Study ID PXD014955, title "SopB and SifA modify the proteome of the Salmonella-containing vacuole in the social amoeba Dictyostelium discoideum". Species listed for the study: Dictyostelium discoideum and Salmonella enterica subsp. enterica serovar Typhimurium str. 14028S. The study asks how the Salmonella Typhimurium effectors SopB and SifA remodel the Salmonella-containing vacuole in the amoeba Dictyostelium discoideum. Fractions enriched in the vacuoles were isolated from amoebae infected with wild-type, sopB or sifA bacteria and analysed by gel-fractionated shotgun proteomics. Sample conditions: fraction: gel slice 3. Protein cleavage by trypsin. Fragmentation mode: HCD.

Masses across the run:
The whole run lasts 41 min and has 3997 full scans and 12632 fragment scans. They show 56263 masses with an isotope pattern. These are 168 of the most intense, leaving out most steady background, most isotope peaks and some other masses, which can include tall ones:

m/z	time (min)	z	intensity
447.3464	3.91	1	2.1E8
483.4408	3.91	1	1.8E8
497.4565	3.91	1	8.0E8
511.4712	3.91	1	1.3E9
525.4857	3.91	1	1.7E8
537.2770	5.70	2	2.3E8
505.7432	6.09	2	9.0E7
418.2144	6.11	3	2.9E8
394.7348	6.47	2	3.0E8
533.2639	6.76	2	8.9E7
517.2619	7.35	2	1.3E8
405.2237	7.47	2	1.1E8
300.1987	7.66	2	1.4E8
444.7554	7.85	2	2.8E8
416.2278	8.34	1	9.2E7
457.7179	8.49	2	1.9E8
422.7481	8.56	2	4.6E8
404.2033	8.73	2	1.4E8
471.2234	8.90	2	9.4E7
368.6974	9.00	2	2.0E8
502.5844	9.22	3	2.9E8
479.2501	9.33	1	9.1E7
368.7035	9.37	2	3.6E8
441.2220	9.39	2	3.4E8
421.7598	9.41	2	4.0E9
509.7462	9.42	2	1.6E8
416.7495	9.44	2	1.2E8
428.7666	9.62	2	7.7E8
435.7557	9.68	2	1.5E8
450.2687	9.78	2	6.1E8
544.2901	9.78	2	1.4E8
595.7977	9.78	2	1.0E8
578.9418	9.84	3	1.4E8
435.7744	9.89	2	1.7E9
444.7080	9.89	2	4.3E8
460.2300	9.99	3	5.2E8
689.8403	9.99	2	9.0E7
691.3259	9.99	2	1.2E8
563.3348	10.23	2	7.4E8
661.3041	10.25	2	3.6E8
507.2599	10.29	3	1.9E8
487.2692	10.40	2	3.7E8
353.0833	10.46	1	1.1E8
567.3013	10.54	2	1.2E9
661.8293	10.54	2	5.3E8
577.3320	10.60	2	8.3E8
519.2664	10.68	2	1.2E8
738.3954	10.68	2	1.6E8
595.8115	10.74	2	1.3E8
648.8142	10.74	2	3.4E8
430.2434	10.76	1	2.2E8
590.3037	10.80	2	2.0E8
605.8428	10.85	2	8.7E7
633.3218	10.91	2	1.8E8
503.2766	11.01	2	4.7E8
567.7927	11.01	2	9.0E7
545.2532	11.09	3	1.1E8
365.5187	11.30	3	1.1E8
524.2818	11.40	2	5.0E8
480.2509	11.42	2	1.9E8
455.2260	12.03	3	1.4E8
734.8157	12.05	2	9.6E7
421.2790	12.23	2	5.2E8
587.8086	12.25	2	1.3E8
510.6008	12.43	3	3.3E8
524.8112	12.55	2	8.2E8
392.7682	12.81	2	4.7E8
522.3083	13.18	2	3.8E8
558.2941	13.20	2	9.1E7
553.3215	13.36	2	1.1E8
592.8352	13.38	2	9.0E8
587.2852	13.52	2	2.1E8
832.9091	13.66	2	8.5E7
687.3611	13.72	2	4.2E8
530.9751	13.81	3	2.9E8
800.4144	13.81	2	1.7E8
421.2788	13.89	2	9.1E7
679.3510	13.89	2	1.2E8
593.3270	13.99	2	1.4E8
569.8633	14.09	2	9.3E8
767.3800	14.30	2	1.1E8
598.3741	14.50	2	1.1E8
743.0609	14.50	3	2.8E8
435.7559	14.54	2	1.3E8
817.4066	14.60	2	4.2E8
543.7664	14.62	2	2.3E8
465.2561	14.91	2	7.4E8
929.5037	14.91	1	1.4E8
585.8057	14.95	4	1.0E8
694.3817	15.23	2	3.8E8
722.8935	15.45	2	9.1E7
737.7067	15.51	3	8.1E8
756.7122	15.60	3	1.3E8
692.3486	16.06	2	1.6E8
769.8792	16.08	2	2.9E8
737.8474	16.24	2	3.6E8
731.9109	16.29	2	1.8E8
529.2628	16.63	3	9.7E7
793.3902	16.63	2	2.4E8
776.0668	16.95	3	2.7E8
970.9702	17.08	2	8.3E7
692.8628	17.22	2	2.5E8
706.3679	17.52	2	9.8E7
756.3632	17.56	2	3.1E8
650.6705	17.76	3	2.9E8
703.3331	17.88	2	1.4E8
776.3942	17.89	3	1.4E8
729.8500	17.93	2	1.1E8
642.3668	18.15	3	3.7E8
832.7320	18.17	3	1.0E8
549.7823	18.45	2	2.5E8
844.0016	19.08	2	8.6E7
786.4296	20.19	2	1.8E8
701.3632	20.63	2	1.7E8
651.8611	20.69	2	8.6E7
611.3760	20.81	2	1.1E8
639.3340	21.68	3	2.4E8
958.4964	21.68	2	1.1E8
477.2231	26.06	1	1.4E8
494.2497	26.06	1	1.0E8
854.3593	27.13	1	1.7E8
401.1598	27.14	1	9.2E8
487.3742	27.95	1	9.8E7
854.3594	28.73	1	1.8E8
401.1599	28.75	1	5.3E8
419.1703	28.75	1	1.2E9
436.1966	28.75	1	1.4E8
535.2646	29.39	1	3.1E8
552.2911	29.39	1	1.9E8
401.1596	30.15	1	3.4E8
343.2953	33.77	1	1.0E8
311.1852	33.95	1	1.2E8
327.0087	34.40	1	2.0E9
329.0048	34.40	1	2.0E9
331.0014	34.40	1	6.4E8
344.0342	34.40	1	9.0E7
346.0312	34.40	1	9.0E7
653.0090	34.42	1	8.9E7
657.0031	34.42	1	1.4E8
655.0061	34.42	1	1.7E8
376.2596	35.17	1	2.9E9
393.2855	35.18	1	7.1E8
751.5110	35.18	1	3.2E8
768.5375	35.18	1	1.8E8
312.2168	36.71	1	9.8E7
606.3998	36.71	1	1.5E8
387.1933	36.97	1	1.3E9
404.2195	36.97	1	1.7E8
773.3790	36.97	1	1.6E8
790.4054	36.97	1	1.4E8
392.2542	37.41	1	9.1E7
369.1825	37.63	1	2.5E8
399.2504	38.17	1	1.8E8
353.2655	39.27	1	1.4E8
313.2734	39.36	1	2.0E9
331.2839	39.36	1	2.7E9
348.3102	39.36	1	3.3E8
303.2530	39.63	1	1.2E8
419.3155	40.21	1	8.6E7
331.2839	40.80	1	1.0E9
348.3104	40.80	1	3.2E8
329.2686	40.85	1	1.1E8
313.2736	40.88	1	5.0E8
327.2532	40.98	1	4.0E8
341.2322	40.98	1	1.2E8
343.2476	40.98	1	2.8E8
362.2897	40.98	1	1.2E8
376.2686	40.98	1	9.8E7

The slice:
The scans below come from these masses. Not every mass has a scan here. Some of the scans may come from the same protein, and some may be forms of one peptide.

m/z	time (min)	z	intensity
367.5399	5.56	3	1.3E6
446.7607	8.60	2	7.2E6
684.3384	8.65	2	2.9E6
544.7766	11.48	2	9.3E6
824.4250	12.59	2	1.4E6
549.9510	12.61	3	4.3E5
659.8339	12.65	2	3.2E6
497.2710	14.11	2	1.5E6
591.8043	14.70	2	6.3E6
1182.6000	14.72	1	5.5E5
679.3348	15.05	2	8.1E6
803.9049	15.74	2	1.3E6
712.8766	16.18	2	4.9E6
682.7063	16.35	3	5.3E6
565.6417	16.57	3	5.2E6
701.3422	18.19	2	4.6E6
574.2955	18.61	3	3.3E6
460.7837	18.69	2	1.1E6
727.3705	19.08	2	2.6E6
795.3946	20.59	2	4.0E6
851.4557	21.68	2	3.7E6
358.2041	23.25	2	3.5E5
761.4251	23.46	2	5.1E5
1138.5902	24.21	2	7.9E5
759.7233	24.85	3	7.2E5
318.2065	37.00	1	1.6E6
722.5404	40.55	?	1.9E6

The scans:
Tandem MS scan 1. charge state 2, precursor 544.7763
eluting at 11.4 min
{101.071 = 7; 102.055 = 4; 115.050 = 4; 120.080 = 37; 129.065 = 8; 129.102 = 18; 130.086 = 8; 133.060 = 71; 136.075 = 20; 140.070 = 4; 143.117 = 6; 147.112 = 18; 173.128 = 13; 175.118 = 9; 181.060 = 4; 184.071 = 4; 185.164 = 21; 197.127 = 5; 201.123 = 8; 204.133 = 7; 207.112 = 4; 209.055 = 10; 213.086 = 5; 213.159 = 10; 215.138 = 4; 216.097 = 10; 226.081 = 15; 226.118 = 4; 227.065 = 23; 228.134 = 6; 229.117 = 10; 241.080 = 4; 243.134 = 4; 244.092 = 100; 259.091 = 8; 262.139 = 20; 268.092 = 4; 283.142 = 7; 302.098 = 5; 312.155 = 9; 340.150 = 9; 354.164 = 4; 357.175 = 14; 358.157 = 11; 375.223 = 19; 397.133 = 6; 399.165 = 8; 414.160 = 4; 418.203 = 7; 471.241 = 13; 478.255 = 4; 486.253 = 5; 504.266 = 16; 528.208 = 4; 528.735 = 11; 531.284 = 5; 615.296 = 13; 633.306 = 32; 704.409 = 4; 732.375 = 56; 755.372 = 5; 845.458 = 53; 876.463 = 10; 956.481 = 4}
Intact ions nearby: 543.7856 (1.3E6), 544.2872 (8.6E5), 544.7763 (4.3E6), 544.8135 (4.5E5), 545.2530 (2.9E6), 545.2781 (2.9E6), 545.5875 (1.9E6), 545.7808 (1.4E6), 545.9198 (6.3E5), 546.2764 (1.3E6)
Interpreted peaks: 147.11 (y1), 262.14 (y2), 375.22 (y3), 504.27 (y4), 633.31 (y5), 732.38 (y6), 845.46 (y7), 244.09 (b2), 357.18 (b3), 129.10 (y1-18), 130.09 (y1-17), 486.25 (y4-18), 615.30 (y5-18), 956.48 (y8-17), 478.26 (y8-18^2), 226.08 (b2-18), 227.07 (b2-17), 340.15 (b3-17), 216.10 (a2), 185.16 (int. LV-28), 201.12 (int. VE-28), 213.16 (int. LV), 215.14 (int. EL-28), 229.12 (int. VE), 241.08 (int. EE-18), 243.13 (int. EL), 259.09 (int. EE), 358.16 (int. VEE), 471.24 (int. LVEE), 101.07 (imm(Q)), 102.06 (imm(E))
First choice: DQLVEELDK
Confidence: confident, 99%
Protein: Luminal-binding protein 1 (bip1-1, Q556U6)

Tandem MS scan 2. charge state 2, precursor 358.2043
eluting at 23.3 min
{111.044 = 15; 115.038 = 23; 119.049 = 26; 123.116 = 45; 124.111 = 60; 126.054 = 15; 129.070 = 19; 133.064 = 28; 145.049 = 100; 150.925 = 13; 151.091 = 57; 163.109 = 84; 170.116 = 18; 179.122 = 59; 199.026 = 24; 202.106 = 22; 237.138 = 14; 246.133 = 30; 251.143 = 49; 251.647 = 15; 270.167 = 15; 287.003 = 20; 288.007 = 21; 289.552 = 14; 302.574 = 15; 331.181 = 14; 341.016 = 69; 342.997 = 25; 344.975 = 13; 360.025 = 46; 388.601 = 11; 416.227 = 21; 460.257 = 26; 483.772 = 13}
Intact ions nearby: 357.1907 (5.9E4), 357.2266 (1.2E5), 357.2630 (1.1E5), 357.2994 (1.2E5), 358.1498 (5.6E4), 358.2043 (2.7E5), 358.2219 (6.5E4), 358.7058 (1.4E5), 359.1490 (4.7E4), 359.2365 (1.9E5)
Interpreted peaks: no ion series assigned
First choice: none found

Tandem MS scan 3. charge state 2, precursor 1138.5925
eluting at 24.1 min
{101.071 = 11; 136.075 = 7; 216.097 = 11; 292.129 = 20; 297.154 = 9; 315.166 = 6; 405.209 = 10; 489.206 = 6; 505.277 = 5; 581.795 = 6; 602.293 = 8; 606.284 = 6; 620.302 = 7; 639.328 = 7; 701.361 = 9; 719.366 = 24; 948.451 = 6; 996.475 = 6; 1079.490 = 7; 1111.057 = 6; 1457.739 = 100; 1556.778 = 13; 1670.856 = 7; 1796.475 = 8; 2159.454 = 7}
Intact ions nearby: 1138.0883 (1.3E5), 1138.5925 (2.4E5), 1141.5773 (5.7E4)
Interpreted peaks: 948.45 (y8), 1457.74 (y13), 1556.78 (y14), 315.17 (b3), 606.28 (b5), 719.37 (b6), 297.15 (b3-18), 701.36 (b6-18), 216.10 (int. SQ), 292.13 (int. QY), 405.21 (int. YQL), 639.33 (int. PVALEE), 101.07 (imm(Q)), 136.08 (imm(Y))
First choice: VSQYQLVPVALEELEDTVDK picked at isotope +1
Confidence: fairly confident, 90%
Protein: Luminal-binding protein 1 (bip1-1, Q556U6)

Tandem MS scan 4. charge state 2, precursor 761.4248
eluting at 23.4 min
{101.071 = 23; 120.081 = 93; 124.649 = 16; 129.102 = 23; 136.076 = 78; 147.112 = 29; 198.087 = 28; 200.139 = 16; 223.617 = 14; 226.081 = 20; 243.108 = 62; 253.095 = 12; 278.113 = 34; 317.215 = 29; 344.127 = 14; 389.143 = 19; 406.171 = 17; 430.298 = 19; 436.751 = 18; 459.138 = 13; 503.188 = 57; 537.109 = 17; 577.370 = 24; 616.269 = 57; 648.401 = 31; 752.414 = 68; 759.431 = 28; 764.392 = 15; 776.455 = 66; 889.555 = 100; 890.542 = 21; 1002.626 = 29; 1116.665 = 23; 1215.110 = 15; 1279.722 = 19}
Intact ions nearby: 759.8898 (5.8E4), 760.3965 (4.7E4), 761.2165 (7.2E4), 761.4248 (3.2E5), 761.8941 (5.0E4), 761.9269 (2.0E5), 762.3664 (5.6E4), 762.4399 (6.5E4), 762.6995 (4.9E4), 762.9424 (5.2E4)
Interpreted peaks: 147.11 (y1), 317.22 (y3), 430.30 (y4), 577.37 (y5), 648.40 (y6), 776.46 (y7), 889.56 (y8), 1002.63 (y9), 1116.67 (y10), 1279.72 (y11), 243.11 (b2), 406.17 (b3), 129.10 (y1-18), 759.43 (y7-17), 226.08 (b2-17), 389.14 (b3-17), 503.19 (b4-17), 616.27 (b5-17), 101.07 (a1), 752.41 (prec-18^2), 278.11 (int. NY), 120.08 (imm(F)), 136.08 (imm(Y))
First choice: QNYNLIQAFLGIK
Confidence: confident, 99%
Protein: Luminal-binding protein 1 (bip1-1, Q556U6)

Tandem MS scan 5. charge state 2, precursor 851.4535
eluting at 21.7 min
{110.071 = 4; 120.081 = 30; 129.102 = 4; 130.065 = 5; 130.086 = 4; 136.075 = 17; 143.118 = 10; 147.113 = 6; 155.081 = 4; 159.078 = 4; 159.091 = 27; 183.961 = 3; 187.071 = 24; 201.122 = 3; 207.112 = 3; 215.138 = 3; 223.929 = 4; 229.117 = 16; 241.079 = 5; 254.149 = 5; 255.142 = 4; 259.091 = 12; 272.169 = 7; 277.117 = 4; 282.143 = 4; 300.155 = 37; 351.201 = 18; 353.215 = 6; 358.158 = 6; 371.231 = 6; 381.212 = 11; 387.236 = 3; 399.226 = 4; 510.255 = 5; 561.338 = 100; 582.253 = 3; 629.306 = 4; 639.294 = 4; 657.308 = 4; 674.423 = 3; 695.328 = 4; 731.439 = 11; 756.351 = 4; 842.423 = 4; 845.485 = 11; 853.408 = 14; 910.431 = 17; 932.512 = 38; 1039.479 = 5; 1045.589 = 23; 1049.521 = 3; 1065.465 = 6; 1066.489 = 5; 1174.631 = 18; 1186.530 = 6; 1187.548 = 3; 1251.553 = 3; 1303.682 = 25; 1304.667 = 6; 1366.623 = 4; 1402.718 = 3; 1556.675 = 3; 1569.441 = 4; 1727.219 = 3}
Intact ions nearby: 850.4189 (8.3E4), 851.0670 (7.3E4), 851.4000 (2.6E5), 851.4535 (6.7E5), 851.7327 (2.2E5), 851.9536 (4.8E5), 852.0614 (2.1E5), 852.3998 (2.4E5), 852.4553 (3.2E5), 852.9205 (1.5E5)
Interpreted peaks: 147.11 (y1), 351.20 (y3), 561.34 (y5), 674.42 (y6), 731.44 (y7), 845.49 (y8), 932.51 (y9), 1045.59 (y10), 1174.63 (y11), 1303.68 (y12), 187.07 (b2), 300.16 (b3), 399.23 (b4), 657.31 (b6), 129.10 (y1-18), 130.09 (y1-17), 282.14 (b3-18), 381.21 (b4-18), 510.26 (b5-18), 639.29 (b6-18), 159.08 (a2), 371.23 (a4), 201.12 (int. IS), 229.12 (int. VE), 241.08 (int. EE-18), 259.09 (int. EE), 358.16 (int. VEE), 120.08 (imm(F))
First choice: EGLVEEISNGLPLGFK
Confidence: confident, 99%
Protein: Luminal-binding protein 1 (bip1-1, Q556U6)

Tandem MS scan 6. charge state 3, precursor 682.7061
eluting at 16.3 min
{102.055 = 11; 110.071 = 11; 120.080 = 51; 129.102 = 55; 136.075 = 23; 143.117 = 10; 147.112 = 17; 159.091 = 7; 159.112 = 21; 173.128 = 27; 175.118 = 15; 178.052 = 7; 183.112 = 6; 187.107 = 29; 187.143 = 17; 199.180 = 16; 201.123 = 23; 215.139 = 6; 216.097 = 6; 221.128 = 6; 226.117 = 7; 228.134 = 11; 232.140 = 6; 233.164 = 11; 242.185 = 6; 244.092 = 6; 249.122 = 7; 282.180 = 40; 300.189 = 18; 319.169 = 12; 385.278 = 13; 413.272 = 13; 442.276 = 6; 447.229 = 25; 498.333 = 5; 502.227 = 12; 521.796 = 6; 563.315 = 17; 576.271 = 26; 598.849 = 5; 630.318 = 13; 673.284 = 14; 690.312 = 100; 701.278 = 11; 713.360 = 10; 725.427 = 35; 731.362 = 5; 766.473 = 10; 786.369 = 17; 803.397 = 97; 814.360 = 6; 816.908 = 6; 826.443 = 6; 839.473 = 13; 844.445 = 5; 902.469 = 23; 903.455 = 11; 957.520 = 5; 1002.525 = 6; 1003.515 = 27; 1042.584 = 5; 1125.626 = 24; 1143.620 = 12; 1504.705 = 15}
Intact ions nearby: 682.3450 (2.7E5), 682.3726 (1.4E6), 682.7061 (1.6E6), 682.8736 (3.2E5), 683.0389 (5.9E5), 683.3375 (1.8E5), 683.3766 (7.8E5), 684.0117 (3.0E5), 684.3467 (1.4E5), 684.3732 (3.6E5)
Interpreted peaks: 175.12 (y1), 232.14 (y2), 319.17 (y3), 447.23 (y4), 576.27 (y5), 690.31 (y6), 803.40 (y7), 902.47 (y8), 1003.52 (y9), 1504.71 (y14), 816.91 (y15^2), 187.11 (b2), 300.19 (b3), 413.27 (b4), 766.47 (b8), 1042.58 (b10), 521.80 (b10^2), 1143.62 (b11), 673.28 (y6-17), 786.37 (y7-17), 282.18 (b3-18), 1125.63 (b11-18), 563.32 (b11-18^2), 159.11 (a2), 385.28 (a4), 173.13 (int. SL-28), 183.11 (int. SL-18), 201.12 (int. SL), 216.10 (int. QS), 226.12 (int. PGA), 228.13 (int. LN), 242.19 (int. IK), 244.09 (int. NE), 502.23 (int. PGAFE), 102.06 (imm(E)), 120.08 (imm(F))
First choice: VSLIKPGAFETVLNEQSGR picked at isotope +1
Confidence: confident, 99%
Protein: Luminal-binding protein 1 (bip1-1, Q556U6)

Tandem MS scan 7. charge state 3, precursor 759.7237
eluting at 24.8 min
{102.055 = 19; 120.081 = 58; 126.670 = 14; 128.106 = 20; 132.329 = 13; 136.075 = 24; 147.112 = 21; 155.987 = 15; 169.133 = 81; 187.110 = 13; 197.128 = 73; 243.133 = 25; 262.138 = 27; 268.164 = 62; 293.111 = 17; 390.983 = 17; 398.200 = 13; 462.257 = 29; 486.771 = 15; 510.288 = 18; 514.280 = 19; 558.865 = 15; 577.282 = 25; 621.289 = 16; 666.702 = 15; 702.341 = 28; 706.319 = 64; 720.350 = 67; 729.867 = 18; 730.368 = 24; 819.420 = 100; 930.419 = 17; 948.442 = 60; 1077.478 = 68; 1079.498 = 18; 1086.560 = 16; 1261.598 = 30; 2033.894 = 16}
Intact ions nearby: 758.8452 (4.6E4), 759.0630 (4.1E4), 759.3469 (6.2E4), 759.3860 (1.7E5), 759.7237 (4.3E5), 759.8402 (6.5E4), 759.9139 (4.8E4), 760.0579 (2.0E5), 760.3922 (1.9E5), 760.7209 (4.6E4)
Interpreted peaks: 147.11 (y1), 262.14 (y2), 462.26 (y4), 577.28 (y5), 706.32 (y6), 948.44 (y8), 1077.48 (y9), 1261.60 (y11), 187.11 (b2), 720.35 (b6), 819.42 (b7), 1086.56 (b10), 930.42 (y8-18), 702.34 (b6-18), 169.13 (int. VP-28), 197.13 (int. VP), 243.13 (int. Q[+0.9840]L), 268.16 (int. PVA), 293.11 (int. YQ[+0.9840]), 510.29 (int. PVALE), 102.06 (imm(E)), 136.08 (imm(Y))
First choice: VSQYQ[+0.9840]LVPVALEELEDTVDK picked at isotope +1
Confidence: tentative, 45%
Other candidates: VSQ[+0.9840]YQLVPVALEELEDTVDK picked at isotope +1 [tentative, 45%]
Protein: Luminal-binding protein 1 (bip1-1, Q556U6)

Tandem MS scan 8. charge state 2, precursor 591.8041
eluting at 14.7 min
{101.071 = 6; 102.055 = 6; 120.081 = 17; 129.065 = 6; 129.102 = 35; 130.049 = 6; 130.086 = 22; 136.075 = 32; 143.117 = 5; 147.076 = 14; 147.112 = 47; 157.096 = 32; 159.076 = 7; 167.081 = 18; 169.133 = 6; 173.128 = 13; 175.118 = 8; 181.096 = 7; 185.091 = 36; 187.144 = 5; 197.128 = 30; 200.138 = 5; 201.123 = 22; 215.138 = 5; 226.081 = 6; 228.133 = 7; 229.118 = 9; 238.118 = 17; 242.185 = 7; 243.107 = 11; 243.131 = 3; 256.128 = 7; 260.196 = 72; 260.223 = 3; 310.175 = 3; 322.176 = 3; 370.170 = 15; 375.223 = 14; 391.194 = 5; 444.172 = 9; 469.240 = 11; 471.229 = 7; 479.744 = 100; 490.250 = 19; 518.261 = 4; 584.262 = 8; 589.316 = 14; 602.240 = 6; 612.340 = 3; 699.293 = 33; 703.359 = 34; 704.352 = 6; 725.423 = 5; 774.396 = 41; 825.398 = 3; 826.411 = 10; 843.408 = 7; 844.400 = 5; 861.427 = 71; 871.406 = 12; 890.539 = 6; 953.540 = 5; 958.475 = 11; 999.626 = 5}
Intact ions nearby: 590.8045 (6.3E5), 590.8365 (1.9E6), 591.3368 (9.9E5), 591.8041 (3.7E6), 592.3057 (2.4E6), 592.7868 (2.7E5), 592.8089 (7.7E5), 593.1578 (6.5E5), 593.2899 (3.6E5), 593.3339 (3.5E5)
Interpreted peaks: 147.11 (y1), 260.20 (y2), 375.22 (y3), 490.25 (y4), 589.32 (y5), 703.36 (y6), 774.40 (y7), 861.43 (y8), 958.48 (y9), 479.74 (y9^2), 322.18 (b3), 129.10 (y1-18), 130.09 (y1-17), 242.19 (y2-18), 844.40 (y8-17), 471.23 (y9-17^2), 391.19 (b4-18), 197.13 (a2), 157.10 (int. PS-28), 159.08 (int. SA), 167.08 (int. PS-18), 185.09 (int. PS), 201.12 (int. DI-28), 229.12 (int. DI), 238.12 (int. PSA-18), 256.13 (int. PSA), 370.17 (int. PSAN), 444.17 (int. NVDD), 469.24 (int. PSANV), 584.26 (int. PSANVD), 101.07 (imm(Q))
First choice: [-17.0265]-QIPSANVDDIK
Confidence: confident, 99%
Protein: Luminal-binding protein 1 (bip1-1, Q556U6)

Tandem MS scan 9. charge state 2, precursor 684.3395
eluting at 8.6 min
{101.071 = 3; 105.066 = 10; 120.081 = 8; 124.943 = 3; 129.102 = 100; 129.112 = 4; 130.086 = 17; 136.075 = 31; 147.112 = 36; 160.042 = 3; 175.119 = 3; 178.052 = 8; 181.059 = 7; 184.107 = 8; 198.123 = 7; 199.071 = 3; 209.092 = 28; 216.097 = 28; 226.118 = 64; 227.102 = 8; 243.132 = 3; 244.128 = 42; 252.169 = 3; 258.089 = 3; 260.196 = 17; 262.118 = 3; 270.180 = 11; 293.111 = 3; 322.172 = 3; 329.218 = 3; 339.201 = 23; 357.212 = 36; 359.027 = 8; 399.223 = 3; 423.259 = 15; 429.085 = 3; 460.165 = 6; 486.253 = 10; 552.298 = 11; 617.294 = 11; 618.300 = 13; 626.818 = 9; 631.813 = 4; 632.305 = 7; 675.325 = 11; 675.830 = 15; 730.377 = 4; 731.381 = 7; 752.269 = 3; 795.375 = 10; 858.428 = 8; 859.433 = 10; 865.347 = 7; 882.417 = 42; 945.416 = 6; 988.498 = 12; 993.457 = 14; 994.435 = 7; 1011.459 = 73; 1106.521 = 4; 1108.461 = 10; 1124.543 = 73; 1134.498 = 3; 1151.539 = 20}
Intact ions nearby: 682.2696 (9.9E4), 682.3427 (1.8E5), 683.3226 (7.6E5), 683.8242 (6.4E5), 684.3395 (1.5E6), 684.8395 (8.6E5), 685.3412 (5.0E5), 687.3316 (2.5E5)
Interpreted peaks: 147.11 (y1), 260.20 (y2), 423.26 (y3), 552.30 (y4), 882.42 (y7), 1011.46 (y8), 1124.54 (y9), 626.82 (y10^2), 244.13 (b2), 357.21 (b3), 486.25 (b4), 945.42 (b8), 129.10 (y1-18), 130.09 (y1-17), 993.46 (y8-18), 994.44 (y8-17), 1106.52 (y9-18), 226.12 (b2-18), 227.10 (b2-17), 339.20 (b3-18), 329.22 (a3), 675.33 (prec-18^2), 675.83 (prec-17^2), 243.13 (int. LE), 293.11 (int. EY), 460.17 (int. ESNE), 136.08 (imm(Y))
First choice: DKLESNEEYLK
Confidence: confident, 99%
Protein: Luminal-binding protein 1 (bip1-1, Q556U6)

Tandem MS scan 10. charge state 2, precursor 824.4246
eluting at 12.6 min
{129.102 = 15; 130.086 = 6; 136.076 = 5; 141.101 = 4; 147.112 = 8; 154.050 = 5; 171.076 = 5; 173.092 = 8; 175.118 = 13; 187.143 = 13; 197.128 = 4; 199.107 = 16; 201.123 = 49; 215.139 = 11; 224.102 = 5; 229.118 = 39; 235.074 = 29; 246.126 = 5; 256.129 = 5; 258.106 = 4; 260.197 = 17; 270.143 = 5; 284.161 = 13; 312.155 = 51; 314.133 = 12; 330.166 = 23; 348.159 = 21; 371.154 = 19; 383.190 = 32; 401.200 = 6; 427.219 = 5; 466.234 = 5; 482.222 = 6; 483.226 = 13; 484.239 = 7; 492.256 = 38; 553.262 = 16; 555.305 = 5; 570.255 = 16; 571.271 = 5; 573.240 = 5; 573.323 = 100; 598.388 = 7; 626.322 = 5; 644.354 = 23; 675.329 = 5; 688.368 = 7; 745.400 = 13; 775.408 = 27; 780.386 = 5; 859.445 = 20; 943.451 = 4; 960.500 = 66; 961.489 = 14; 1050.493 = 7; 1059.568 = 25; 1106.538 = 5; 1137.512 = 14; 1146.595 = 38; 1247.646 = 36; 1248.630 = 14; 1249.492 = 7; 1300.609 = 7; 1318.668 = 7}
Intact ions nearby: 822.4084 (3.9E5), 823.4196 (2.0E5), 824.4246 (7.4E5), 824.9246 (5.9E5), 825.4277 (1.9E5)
Interpreted peaks: 147.11 (y1), 260.20 (y2), 573.32 (y5), 644.35 (y6), 745.40 (y7), 859.45 (y8), 960.50 (y9), 1059.57 (y10), 1146.60 (y11), 1247.65 (y12), 1318.67 (y13), 229.12 (b2), 330.17 (b3), 401.20 (b4), 129.10 (y1-18), 130.09 (y1-17), 555.31 (y5-18), 312.16 (b3-18), 383.19 (b4-18), 484.24 (b5-18), 571.27 (b6-18), 201.12 (a2), 173.09 (int. TA), 187.14 (int. LT-28), 197.13 (int. LT-18), 199.11 (int. PT), 215.14 (int. LT), 270.14 (int. TAP), 314.13 (int. PTD), 427.22 (int. PTDI)
First choice: DLTATSVTNTAPTDIK
Confidence: confident, 99%
Protein: Transmembrane protein (DDB_G0275039, Q86I62)

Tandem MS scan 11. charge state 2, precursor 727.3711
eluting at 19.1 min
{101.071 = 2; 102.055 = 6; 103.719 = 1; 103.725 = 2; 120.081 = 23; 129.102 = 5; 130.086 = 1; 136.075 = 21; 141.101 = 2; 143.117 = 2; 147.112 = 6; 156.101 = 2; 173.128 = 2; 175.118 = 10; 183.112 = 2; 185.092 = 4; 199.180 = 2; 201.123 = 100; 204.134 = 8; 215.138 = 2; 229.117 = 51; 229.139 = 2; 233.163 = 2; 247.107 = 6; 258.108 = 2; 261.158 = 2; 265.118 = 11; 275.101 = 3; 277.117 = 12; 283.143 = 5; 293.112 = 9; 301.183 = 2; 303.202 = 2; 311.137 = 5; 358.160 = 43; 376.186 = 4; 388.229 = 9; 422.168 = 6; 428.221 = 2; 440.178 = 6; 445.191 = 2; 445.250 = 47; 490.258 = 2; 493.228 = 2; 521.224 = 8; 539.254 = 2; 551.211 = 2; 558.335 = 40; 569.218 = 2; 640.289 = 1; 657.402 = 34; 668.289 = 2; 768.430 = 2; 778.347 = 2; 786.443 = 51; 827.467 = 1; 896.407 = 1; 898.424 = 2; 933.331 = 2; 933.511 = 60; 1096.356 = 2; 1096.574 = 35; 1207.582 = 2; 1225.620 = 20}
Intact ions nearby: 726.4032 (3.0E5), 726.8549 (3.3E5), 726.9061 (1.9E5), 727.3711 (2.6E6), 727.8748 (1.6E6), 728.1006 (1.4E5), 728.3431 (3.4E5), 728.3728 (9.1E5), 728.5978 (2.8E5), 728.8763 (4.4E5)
Interpreted peaks: 175.12 (y1), 388.23 (y4), 445.25 (y5), 558.34 (y6), 657.40 (y7), 786.44 (y8), 933.51 (y9), 1096.57 (y10), 1225.62 (y11), 229.12 (b2), 358.16 (b3), 521.22 (b4), 668.29 (b5), 896.41 (b7), 428.22 (y5-17), 768.43 (y8-18), 201.12 (a2), 493.23 (a4), 265.12 (int. EY-28), 275.10 (int. EY-18), 277.12 (int. FE), 283.14 (int. YF-28), 293.11 (int. EY), 311.14 (int. YF), 376.19 (int. FEV), 422.17 (int. EYF-18), 440.18 (int. EYF), 569.22 (int. EYFE), 102.06 (imm(E)), 120.08 (imm(F)), 136.08 (imm(Y))
First choice: DIEYFEVIGGGVR
Confidence: confident, 99%
Protein: Luminal-binding protein 1 (bip1-1, Q556U6)

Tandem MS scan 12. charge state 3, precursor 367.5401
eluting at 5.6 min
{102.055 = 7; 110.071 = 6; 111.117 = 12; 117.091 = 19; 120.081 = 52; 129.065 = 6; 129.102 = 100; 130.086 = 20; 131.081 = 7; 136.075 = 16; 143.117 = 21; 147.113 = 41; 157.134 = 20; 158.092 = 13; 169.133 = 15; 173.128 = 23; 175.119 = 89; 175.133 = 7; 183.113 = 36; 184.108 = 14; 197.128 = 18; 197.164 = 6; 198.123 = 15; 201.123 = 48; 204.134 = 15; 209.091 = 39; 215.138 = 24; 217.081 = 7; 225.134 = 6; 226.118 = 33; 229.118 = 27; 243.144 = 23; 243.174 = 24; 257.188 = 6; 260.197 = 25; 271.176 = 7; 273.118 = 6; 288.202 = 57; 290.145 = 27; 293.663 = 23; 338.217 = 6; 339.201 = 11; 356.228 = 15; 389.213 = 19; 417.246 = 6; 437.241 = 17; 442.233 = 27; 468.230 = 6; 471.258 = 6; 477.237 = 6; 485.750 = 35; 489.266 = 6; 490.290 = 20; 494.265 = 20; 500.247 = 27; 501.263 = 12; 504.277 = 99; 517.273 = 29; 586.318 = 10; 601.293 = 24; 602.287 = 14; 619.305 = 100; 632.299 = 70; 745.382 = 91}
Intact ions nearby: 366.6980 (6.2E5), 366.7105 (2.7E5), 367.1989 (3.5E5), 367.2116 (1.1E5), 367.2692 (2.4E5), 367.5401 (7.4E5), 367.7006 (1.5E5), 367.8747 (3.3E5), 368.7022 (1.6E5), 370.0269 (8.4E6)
Interpreted peaks: 175.12 (y1), 290.15 (y2), 389.21 (y3), 517.27 (y4), 632.30 (y5), 745.38 (y6), 437.24 (y7^2), 494.27 (y8^2), 356.23 (b3), 158.09 (y1-17), 273.12 (y2-17), 500.25 (y4-17), 485.75 (y8-17^2), 338.22 (b3-18), 339.20 (b3-17), 471.26 (int. NKLD)
First choice: INKLDQVDR
Confidence: confident, 99%
Protein: Luminal-binding protein 1 (bip1-1, Q556U6)

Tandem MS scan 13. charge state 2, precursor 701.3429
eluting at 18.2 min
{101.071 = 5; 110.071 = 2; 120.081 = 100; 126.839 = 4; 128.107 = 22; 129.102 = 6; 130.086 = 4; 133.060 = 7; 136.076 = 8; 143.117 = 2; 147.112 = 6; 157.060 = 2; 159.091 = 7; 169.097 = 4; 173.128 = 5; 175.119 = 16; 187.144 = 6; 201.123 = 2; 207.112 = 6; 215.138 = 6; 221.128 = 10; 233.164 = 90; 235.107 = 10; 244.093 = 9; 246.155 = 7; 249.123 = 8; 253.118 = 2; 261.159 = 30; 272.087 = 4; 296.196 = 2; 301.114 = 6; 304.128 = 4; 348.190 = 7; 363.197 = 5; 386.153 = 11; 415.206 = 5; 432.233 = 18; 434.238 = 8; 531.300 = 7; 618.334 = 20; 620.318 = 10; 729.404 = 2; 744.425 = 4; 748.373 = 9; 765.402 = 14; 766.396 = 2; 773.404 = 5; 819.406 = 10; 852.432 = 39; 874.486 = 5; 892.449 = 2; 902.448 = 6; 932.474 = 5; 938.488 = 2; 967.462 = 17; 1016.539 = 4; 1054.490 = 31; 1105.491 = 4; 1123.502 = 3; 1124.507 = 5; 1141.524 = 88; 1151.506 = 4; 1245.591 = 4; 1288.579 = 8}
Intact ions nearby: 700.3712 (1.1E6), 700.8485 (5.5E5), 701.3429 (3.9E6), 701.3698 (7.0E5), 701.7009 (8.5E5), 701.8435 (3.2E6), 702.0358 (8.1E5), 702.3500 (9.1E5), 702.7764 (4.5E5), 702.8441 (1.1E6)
Interpreted peaks: 175.12 (y1), 246.16 (y2), 432.23 (y3), 531.30 (y4), 618.33 (y5), 765.40 (y6), 852.43 (y7), 967.46 (y8), 1054.49 (y9), 1141.52 (y10), 1288.58 (y11), 261.16 (b2), 348.19 (b3), 415.21 (y3-17), 748.37 (y6-17), 1123.50 (y10-18), 233.16 (a2), 207.11 (int. FS-28), 235.11 (int. FS), 120.08 (imm(F)), 159.09 (imm(W))
First choice: LFSSDSFSVWAR
Confidence: confident, 99%
Protein: Luminal-binding protein 1 (bip1-1, Q556U6)

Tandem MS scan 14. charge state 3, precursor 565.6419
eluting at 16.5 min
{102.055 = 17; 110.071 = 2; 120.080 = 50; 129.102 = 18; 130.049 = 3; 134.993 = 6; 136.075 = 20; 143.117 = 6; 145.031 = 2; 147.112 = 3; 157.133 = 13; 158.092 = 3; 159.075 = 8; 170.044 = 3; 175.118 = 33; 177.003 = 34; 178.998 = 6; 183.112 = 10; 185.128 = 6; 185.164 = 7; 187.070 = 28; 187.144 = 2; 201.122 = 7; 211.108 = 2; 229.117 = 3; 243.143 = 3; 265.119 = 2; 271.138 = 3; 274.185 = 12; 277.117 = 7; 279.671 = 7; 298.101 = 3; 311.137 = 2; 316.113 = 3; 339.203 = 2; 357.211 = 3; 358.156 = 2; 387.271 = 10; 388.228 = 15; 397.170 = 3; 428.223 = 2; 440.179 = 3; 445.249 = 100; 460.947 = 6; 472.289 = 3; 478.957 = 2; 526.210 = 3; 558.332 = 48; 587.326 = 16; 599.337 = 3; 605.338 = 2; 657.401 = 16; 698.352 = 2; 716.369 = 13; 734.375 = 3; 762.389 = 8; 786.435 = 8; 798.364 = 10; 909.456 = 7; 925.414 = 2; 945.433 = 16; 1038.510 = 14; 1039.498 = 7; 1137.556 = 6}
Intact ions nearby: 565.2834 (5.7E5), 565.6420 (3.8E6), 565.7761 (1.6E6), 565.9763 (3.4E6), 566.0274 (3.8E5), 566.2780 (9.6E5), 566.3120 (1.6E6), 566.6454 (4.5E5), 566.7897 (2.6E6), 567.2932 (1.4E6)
Compared with scan 11, this peptide measures about 241.18 Da heavier. The peaks in common include scan 11's y1, y4, y5, y6, y7 and y8. Moved by the same mass: that scan's b3 to 599.34 (b5 here), b5 to 909.46 (b7 here).
Interpreted peaks: 175.12 (y1), 274.19 (y2), 388.23 (y4), 445.25 (y5), 558.33 (y6), 279.67 (y6^2), 657.40 (y7), 786.44 (y8), 357.21 (b3), 599.34 (b5), 909.46 (b7), 1038.51 (b8), 158.09 (y1-17), 428.22 (y5-17), 339.20 (b3-18), 201.12 (int. DI-28), 229.12 (int. DI), 271.14 (int. GGGV), 277.12 (int. FE), 311.14 (int. YF), 358.16 (int. DIE), 440.18 (int. EYF), 102.06 (imm(E)), 120.08 (imm(F)), 136.08 (imm(Y))
First choice: LKDIEYFEVIGGGVR
Confidence: confident, 99%
Protein: Luminal-binding protein 1 (bip1-1, Q556U6)

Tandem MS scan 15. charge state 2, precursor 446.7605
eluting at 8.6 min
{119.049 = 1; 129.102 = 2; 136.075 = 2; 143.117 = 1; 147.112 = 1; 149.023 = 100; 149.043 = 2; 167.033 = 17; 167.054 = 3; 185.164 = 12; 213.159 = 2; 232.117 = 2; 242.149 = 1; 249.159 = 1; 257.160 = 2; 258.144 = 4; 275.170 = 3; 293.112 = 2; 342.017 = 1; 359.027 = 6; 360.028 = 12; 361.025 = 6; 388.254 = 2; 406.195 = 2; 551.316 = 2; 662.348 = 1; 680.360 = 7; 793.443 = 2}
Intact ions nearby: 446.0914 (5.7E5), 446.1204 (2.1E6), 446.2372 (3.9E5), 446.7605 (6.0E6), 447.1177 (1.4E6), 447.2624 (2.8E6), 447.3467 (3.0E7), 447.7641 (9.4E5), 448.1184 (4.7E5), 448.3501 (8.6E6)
Interpreted peaks: 147.11 (y1), 275.17 (y2), 388.25 (y3), 551.32 (y4), 680.36 (y5), 793.44 (y6), 213.16 (b2), 129.10 (y1-18), 257.16 (y2-18), 258.14 (y2-17), 662.35 (y5-18), 185.16 (a2), 136.08 (imm(Y))
First choice: VIEYIQK
Confidence: confident, 99%
Protein: Luminal-binding protein 1 (bip1-1, Q556U6)

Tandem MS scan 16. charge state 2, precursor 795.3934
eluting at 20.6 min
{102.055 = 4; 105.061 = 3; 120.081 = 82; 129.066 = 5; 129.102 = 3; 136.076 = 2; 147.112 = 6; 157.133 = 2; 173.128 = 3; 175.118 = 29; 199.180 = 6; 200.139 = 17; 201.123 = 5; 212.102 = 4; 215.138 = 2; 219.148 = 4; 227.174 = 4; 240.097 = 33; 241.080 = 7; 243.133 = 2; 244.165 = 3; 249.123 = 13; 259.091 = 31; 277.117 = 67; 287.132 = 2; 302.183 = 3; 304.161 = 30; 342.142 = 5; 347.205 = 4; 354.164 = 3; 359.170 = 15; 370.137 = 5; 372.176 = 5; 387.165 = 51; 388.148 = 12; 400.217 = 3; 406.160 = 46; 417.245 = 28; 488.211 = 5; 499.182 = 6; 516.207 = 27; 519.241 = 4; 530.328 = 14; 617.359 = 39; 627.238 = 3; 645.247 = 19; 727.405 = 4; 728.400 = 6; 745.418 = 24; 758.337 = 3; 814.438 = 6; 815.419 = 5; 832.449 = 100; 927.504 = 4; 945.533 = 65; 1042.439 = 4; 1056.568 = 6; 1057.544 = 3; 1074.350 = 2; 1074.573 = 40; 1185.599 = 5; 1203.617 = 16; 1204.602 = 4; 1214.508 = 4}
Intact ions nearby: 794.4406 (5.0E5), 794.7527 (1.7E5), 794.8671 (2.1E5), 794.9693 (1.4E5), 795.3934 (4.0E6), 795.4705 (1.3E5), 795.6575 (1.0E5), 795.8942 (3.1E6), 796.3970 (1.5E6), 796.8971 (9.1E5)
Interpreted peaks: 175.12 (y1), 304.16 (y2), 417.25 (y3), 530.33 (y4), 617.36 (y5), 745.42 (y6), 832.45 (y7), 945.53 (y8), 1074.57 (y9), 1203.62 (y10), 240.10 (b2), 387.17 (b3), 516.21 (b4), 645.25 (b5), 758.34 (b6), 287.13 (y2-17), 400.22 (y3-17), 727.41 (y6-18), 814.44 (y7-18), 815.42 (y7-17), 1056.57 (y9-18), 1057.54 (y9-17), 1185.60 (y10-18), 370.14 (b3-17), 499.18 (b4-17), 627.24 (b5-18), 1042.44 (b9-18), 212.10 (a2), 359.17 (a3), 488.21 (a4), 173.13 (int. LS-28), 199.18 (int. LI-28), 201.12 (int. LS), 215.14 (int. EL-28), 227.17 (int. LI), 241.08 (int. EE-18), 243.13 (int. EL), 249.12 (int. FE-28), 259.09 (int. EE), 277.12 (int. FE), 354.16 (int. EEL-18), 372.18 (int. EEL), 388.15 (int. FEE-18), 406.16 (int. FEE), 519.24 (int. FEEL), 102.06 (imm(E)), 120.08 (imm(F))
First choice: [-17.0265]-QQFEELSQSLIER
Confidence: confident, 99%
Protein: Luminal-binding protein 1 (bip1-1, Q556U6)

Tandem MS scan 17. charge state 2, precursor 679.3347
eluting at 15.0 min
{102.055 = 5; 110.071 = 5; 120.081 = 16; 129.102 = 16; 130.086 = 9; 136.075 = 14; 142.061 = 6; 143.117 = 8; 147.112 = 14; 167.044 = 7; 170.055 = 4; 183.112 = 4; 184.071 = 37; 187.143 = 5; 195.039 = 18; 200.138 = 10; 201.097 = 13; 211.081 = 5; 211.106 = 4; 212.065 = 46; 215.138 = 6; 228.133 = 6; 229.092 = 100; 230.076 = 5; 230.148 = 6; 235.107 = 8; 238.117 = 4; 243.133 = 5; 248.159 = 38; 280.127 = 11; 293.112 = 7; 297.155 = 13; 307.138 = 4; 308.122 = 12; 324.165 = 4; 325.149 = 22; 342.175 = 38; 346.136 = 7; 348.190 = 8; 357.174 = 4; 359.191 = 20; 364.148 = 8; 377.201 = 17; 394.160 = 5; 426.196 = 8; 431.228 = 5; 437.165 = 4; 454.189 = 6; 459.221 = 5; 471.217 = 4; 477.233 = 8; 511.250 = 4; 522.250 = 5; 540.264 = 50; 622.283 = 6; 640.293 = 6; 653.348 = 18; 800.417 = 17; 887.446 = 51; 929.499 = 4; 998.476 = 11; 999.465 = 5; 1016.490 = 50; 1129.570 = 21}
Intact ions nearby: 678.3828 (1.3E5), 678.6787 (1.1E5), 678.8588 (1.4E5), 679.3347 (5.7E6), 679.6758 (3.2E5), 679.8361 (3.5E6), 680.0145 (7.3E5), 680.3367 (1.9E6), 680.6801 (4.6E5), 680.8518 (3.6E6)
Interpreted peaks: 147.11 (y1), 248.16 (y2), 377.20 (y3), 540.26 (y4), 653.35 (y5), 800.42 (y6), 887.45 (y7), 1016.49 (y8), 1129.57 (y9), 229.09 (b2), 342.18 (b3), 471.22 (b4), 129.10 (y1-18), 130.09 (y1-17), 230.15 (y2-18), 359.19 (y3-18), 522.25 (y4-18), 998.48 (y8-18), 999.47 (y8-17), 211.08 (b2-18), 212.07 (b2-17), 324.17 (b3-18), 325.15 (b3-17), 454.19 (b4-17), 201.10 (a2), 200.14 (int. NL-28), 215.14 (int. LE-28), 228.13 (int. NL), 235.11 (int. SF), 243.13 (int. LE), 293.11 (int. YE), 346.14 (int. ESF-18), 348.19 (int. SFI), 357.17 (int. NLE), 364.15 (int. ESF), 394.16 (int. YET), 477.23 (int. LESF), 511.25 (int. SFIY), 102.06 (imm(E)), 120.08 (imm(F)), 136.08 (imm(Y))
First choice: NNLESFIYETK
Confidence: confident, 99%
Protein: Luminal-binding protein 1 (bip1-1, Q556U6)

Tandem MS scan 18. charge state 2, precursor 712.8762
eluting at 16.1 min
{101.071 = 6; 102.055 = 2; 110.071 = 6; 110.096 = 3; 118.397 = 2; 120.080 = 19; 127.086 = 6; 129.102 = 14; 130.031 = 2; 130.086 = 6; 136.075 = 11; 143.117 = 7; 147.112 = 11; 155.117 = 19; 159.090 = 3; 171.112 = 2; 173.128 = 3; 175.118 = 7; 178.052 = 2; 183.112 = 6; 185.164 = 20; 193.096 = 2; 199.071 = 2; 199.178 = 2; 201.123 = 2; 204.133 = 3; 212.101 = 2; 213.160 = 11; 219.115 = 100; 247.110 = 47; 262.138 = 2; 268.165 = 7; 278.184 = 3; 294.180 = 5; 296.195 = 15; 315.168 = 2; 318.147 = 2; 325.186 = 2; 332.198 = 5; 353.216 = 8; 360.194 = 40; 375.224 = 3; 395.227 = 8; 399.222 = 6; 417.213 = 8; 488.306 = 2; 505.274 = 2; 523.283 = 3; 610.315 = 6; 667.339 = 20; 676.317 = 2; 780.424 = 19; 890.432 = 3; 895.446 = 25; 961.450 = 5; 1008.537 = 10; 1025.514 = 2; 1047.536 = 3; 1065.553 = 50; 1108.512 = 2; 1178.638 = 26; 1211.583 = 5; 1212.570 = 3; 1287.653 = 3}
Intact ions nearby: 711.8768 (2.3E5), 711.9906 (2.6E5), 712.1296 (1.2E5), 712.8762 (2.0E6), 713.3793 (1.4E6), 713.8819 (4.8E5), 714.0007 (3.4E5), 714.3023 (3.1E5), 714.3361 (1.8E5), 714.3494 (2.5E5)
Interpreted peaks: 147.11 (y1), 294.18 (y2), 395.23 (y3), 523.28 (y4), 610.32 (y5), 667.34 (y6), 780.42 (y7), 895.45 (y8), 1008.54 (y9), 1065.55 (y10), 1178.64 (y11), 247.11 (b2), 360.19 (b3), 417.21 (b4), 129.10 (y1-18), 130.09 (y1-17), 505.27 (y4-18), 1047.54 (y10-18), 183.11 (b2-64), 296.20 (b3-64), 353.22 (b4-64), 219.12 (a2), 332.20 (a3), 143.12 (int. IG-28), 171.11 (int. IG), 185.16 (int. VI-28), 213.16 (int. VI), 399.22 (int. IGID), 101.07 (imm(Q)), 120.08 (imm(F))
First choice: M[+15.9949]VIGIDLGSQTFK
Confidence: confident, 99%
Protein: Luminal-binding protein 1 (bip1-1, Q556U6)

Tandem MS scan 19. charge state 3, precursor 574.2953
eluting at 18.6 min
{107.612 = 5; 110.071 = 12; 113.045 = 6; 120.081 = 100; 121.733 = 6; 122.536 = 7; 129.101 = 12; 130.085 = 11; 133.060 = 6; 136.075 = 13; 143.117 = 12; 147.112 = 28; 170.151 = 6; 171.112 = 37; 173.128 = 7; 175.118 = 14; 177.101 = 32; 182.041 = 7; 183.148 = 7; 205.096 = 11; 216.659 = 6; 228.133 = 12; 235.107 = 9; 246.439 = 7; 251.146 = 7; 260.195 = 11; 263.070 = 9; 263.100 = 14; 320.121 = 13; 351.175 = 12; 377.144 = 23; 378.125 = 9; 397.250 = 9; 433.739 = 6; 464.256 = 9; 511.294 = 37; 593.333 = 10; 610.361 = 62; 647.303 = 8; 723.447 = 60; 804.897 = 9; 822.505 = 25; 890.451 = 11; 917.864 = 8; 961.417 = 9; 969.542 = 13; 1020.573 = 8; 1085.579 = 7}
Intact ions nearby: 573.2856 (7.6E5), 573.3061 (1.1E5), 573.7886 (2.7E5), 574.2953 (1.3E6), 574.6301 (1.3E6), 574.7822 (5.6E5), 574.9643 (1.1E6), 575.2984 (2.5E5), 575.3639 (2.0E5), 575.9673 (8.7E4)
Interpreted peaks: 147.11 (y1), 260.20 (y2), 397.25 (y3), 511.29 (y4), 610.36 (y5), 723.45 (y6), 822.51 (y7), 969.54 (y8), 171.11 (b2), 228.13 (b3), 129.10 (y1-18), 130.09 (y1-17), 593.33 (y5-17), 1020.57 (y9-64), 143.12 (a2), 177.10 (int. GF-28), 205.10 (int. GF), 235.11 (int. FD-28), 251.15 (int. HL), 263.10 (int. FD), 320.12 (int. GFD), 351.18 (int. VNH), 377.14 (int. GGFD), 378.13 (int. DFD), 464.26 (int. IVNH), 110.07 (imm(H)), 120.08 (imm(F))
First choice: LGGFDFDM[+15.9949]VIVNHLK
Confidence: confident, 99%
Protein: Luminal-binding protein 1 (bip1-1, Q556U6)

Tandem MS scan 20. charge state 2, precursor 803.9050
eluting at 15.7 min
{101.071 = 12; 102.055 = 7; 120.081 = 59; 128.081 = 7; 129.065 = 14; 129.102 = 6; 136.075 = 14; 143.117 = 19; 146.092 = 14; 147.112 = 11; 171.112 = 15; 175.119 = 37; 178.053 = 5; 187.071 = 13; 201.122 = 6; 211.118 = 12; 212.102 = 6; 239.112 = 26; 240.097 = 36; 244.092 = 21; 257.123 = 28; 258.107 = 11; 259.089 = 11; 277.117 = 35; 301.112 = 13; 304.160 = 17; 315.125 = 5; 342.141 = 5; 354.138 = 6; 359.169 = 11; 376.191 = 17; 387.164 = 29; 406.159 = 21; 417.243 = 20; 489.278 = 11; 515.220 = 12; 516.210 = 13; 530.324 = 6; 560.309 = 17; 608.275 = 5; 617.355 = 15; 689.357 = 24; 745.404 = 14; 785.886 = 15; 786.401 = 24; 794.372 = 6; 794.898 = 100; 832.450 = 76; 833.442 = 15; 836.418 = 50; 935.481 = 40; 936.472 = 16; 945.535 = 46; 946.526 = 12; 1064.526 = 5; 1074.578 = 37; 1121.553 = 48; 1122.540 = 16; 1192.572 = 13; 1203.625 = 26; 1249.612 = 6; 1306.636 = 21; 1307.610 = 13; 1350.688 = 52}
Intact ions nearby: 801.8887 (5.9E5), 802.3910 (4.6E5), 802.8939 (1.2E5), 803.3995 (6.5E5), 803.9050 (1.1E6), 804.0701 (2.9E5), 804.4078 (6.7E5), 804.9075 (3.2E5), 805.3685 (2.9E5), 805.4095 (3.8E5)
Relative to scan 16, this peptide measures about 17.02 Da heavier. Shared peaks include scan 16's y2, y3, y4, y5, y7, y8, y9 and y10. Shifted by that mass: that scan's b2 to 257.12.
Interpreted peaks: 175.12 (y1), 304.16 (y2), 417.24 (y3), 530.32 (y4), 617.36 (y5), 832.45 (y7), 945.54 (y8), 1074.58 (y9), 1203.63 (y10), 1350.69 (y11), 257.12 (b2), 239.11 (b2-18), 240.10 (b2-17), 387.16 (b3-17), 515.22 (b4-18), 516.21 (b4-17), 101.07 (a1), 376.19 (a3), 794.90 (prec-18^2), 201.12 (int. LS), 259.09 (int. EE), 277.12 (int. FE), 406.16 (int. FEE), 102.06 (imm(E)), 120.08 (imm(F))
First choice: QQFEELSQSLIER
Confidence: confident, 99%
Protein: Luminal-binding protein 1 (bip1-1, Q556U6)

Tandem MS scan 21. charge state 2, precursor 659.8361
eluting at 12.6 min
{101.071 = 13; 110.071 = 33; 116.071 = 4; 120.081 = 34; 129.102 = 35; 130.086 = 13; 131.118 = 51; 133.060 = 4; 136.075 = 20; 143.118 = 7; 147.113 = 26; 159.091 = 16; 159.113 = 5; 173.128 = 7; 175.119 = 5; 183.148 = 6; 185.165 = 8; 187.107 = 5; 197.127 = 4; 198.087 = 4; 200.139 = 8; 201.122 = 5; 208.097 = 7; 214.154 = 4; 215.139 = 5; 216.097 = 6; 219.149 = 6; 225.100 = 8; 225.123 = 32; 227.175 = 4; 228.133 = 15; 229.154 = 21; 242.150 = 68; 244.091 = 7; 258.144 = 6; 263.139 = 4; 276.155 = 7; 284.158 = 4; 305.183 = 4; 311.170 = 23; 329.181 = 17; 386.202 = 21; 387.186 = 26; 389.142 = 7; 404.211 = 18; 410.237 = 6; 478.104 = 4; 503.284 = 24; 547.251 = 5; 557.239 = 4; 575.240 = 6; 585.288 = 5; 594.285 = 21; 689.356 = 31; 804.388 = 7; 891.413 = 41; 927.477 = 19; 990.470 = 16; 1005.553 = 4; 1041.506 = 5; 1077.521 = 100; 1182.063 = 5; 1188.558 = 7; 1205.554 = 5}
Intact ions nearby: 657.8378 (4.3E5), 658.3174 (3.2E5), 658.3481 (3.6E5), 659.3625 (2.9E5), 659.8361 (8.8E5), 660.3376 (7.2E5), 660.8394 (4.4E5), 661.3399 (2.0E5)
Interpreted peaks: 147.11 (y1), 276.16 (y2), 404.21 (y3), 503.28 (y4), 689.36 (y5), 804.39 (y6), 891.41 (y7), 1077.52 (y9), 242.15 (b2), 329.18 (b3), 129.10 (y1-18), 130.09 (y1-17), 258.14 (y2-18), 386.20 (y3-18), 387.19 (y3-17), 1188.56 (y10-17), 594.29 (y10-18^2), 225.12 (b2-17), 311.17 (b3-18), 410.24 (b4-18), 214.15 (a2), 159.11 (int. SV-28), 187.11 (int. SV), 198.09 (int. QS-18), 200.14 (int. VQ-28), 216.10 (int. QS), 228.13 (int. VQ), 389.14 (int. SDW), 101.07 (imm(Q)), 159.09 (imm(W))
First choice: IQSVSDWVQEK
Confidence: confident, 99%
Protein: Luminal-binding protein 1 (bip1-1, Q556U6)

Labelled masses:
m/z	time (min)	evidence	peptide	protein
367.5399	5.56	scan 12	INKLDQVDR	bip1-1
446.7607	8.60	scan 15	VIEYIQK	bip1-1
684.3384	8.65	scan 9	DKLESNEEYLK	bip1-1
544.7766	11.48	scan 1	DQLVEELDK	bip1-1
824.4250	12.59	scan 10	DLTATSVTNTAPTDIK	Transmembrane protein (Q86I62)
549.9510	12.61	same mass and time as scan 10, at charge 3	DLTATSVTNTAPTDIK	Transmembrane protein (Q86I62)
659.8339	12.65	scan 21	IQSVSDWVQEK	bip1-1
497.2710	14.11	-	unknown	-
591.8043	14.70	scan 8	[-17.0265]-QIPSANVDDIK	bip1-1
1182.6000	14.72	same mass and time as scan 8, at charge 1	[-17.0265]-QIPSANVDDIK	bip1-1
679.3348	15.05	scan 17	NNLESFIYETK	bip1-1
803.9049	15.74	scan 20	QQFEELSQSLIER	bip1-1
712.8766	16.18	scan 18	M[+15.9949]VIGIDLGSQTFK	bip1-1
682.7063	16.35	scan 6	VSLIKPGAFETVLNEQSGR picked at isotope +1	bip1-1
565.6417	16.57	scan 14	LKDIEYFEVIGGGVR	bip1-1
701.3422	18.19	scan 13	LFSSDSFSVWAR	bip1-1
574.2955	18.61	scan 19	LGGFDFDM[+15.9949]VIVNHLK	bip1-1
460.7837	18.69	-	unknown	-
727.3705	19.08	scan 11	DIEYFEVIGGGVR	bip1-1
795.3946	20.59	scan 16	[-17.0265]-QQFEELSQSLIER	bip1-1
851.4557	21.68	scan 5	EGLVEEISNGLPLGFK	bip1-1
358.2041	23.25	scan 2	unknown	-
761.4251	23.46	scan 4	QNYNLIQAFLGIK	bip1-1
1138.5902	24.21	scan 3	VSQYQLVPVALEELEDTVDK picked at isotope +1	bip1-1
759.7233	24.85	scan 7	VSQYQ[+0.9840]LVPVALEELEDTVDK picked at isotope +1 (uncertain)	bip1-1
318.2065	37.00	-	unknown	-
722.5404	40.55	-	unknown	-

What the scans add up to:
- Scans 1, 3, 4, 5, 6, 7, 8, 9, 11, 12, 13, 14, 15, 16, 17, 18, 19, 20 and 21: 17 peptides of Luminal-binding protein 1 (bip1-1, Q556U6). These scans cover residues 27-58, 72-83, 87-99, 102-117, 266-280, 286-296, 338-350, 366-380, 636-642, 673-681, 691-712, 720-728, 765-784 and 810-820 of its 926 residues.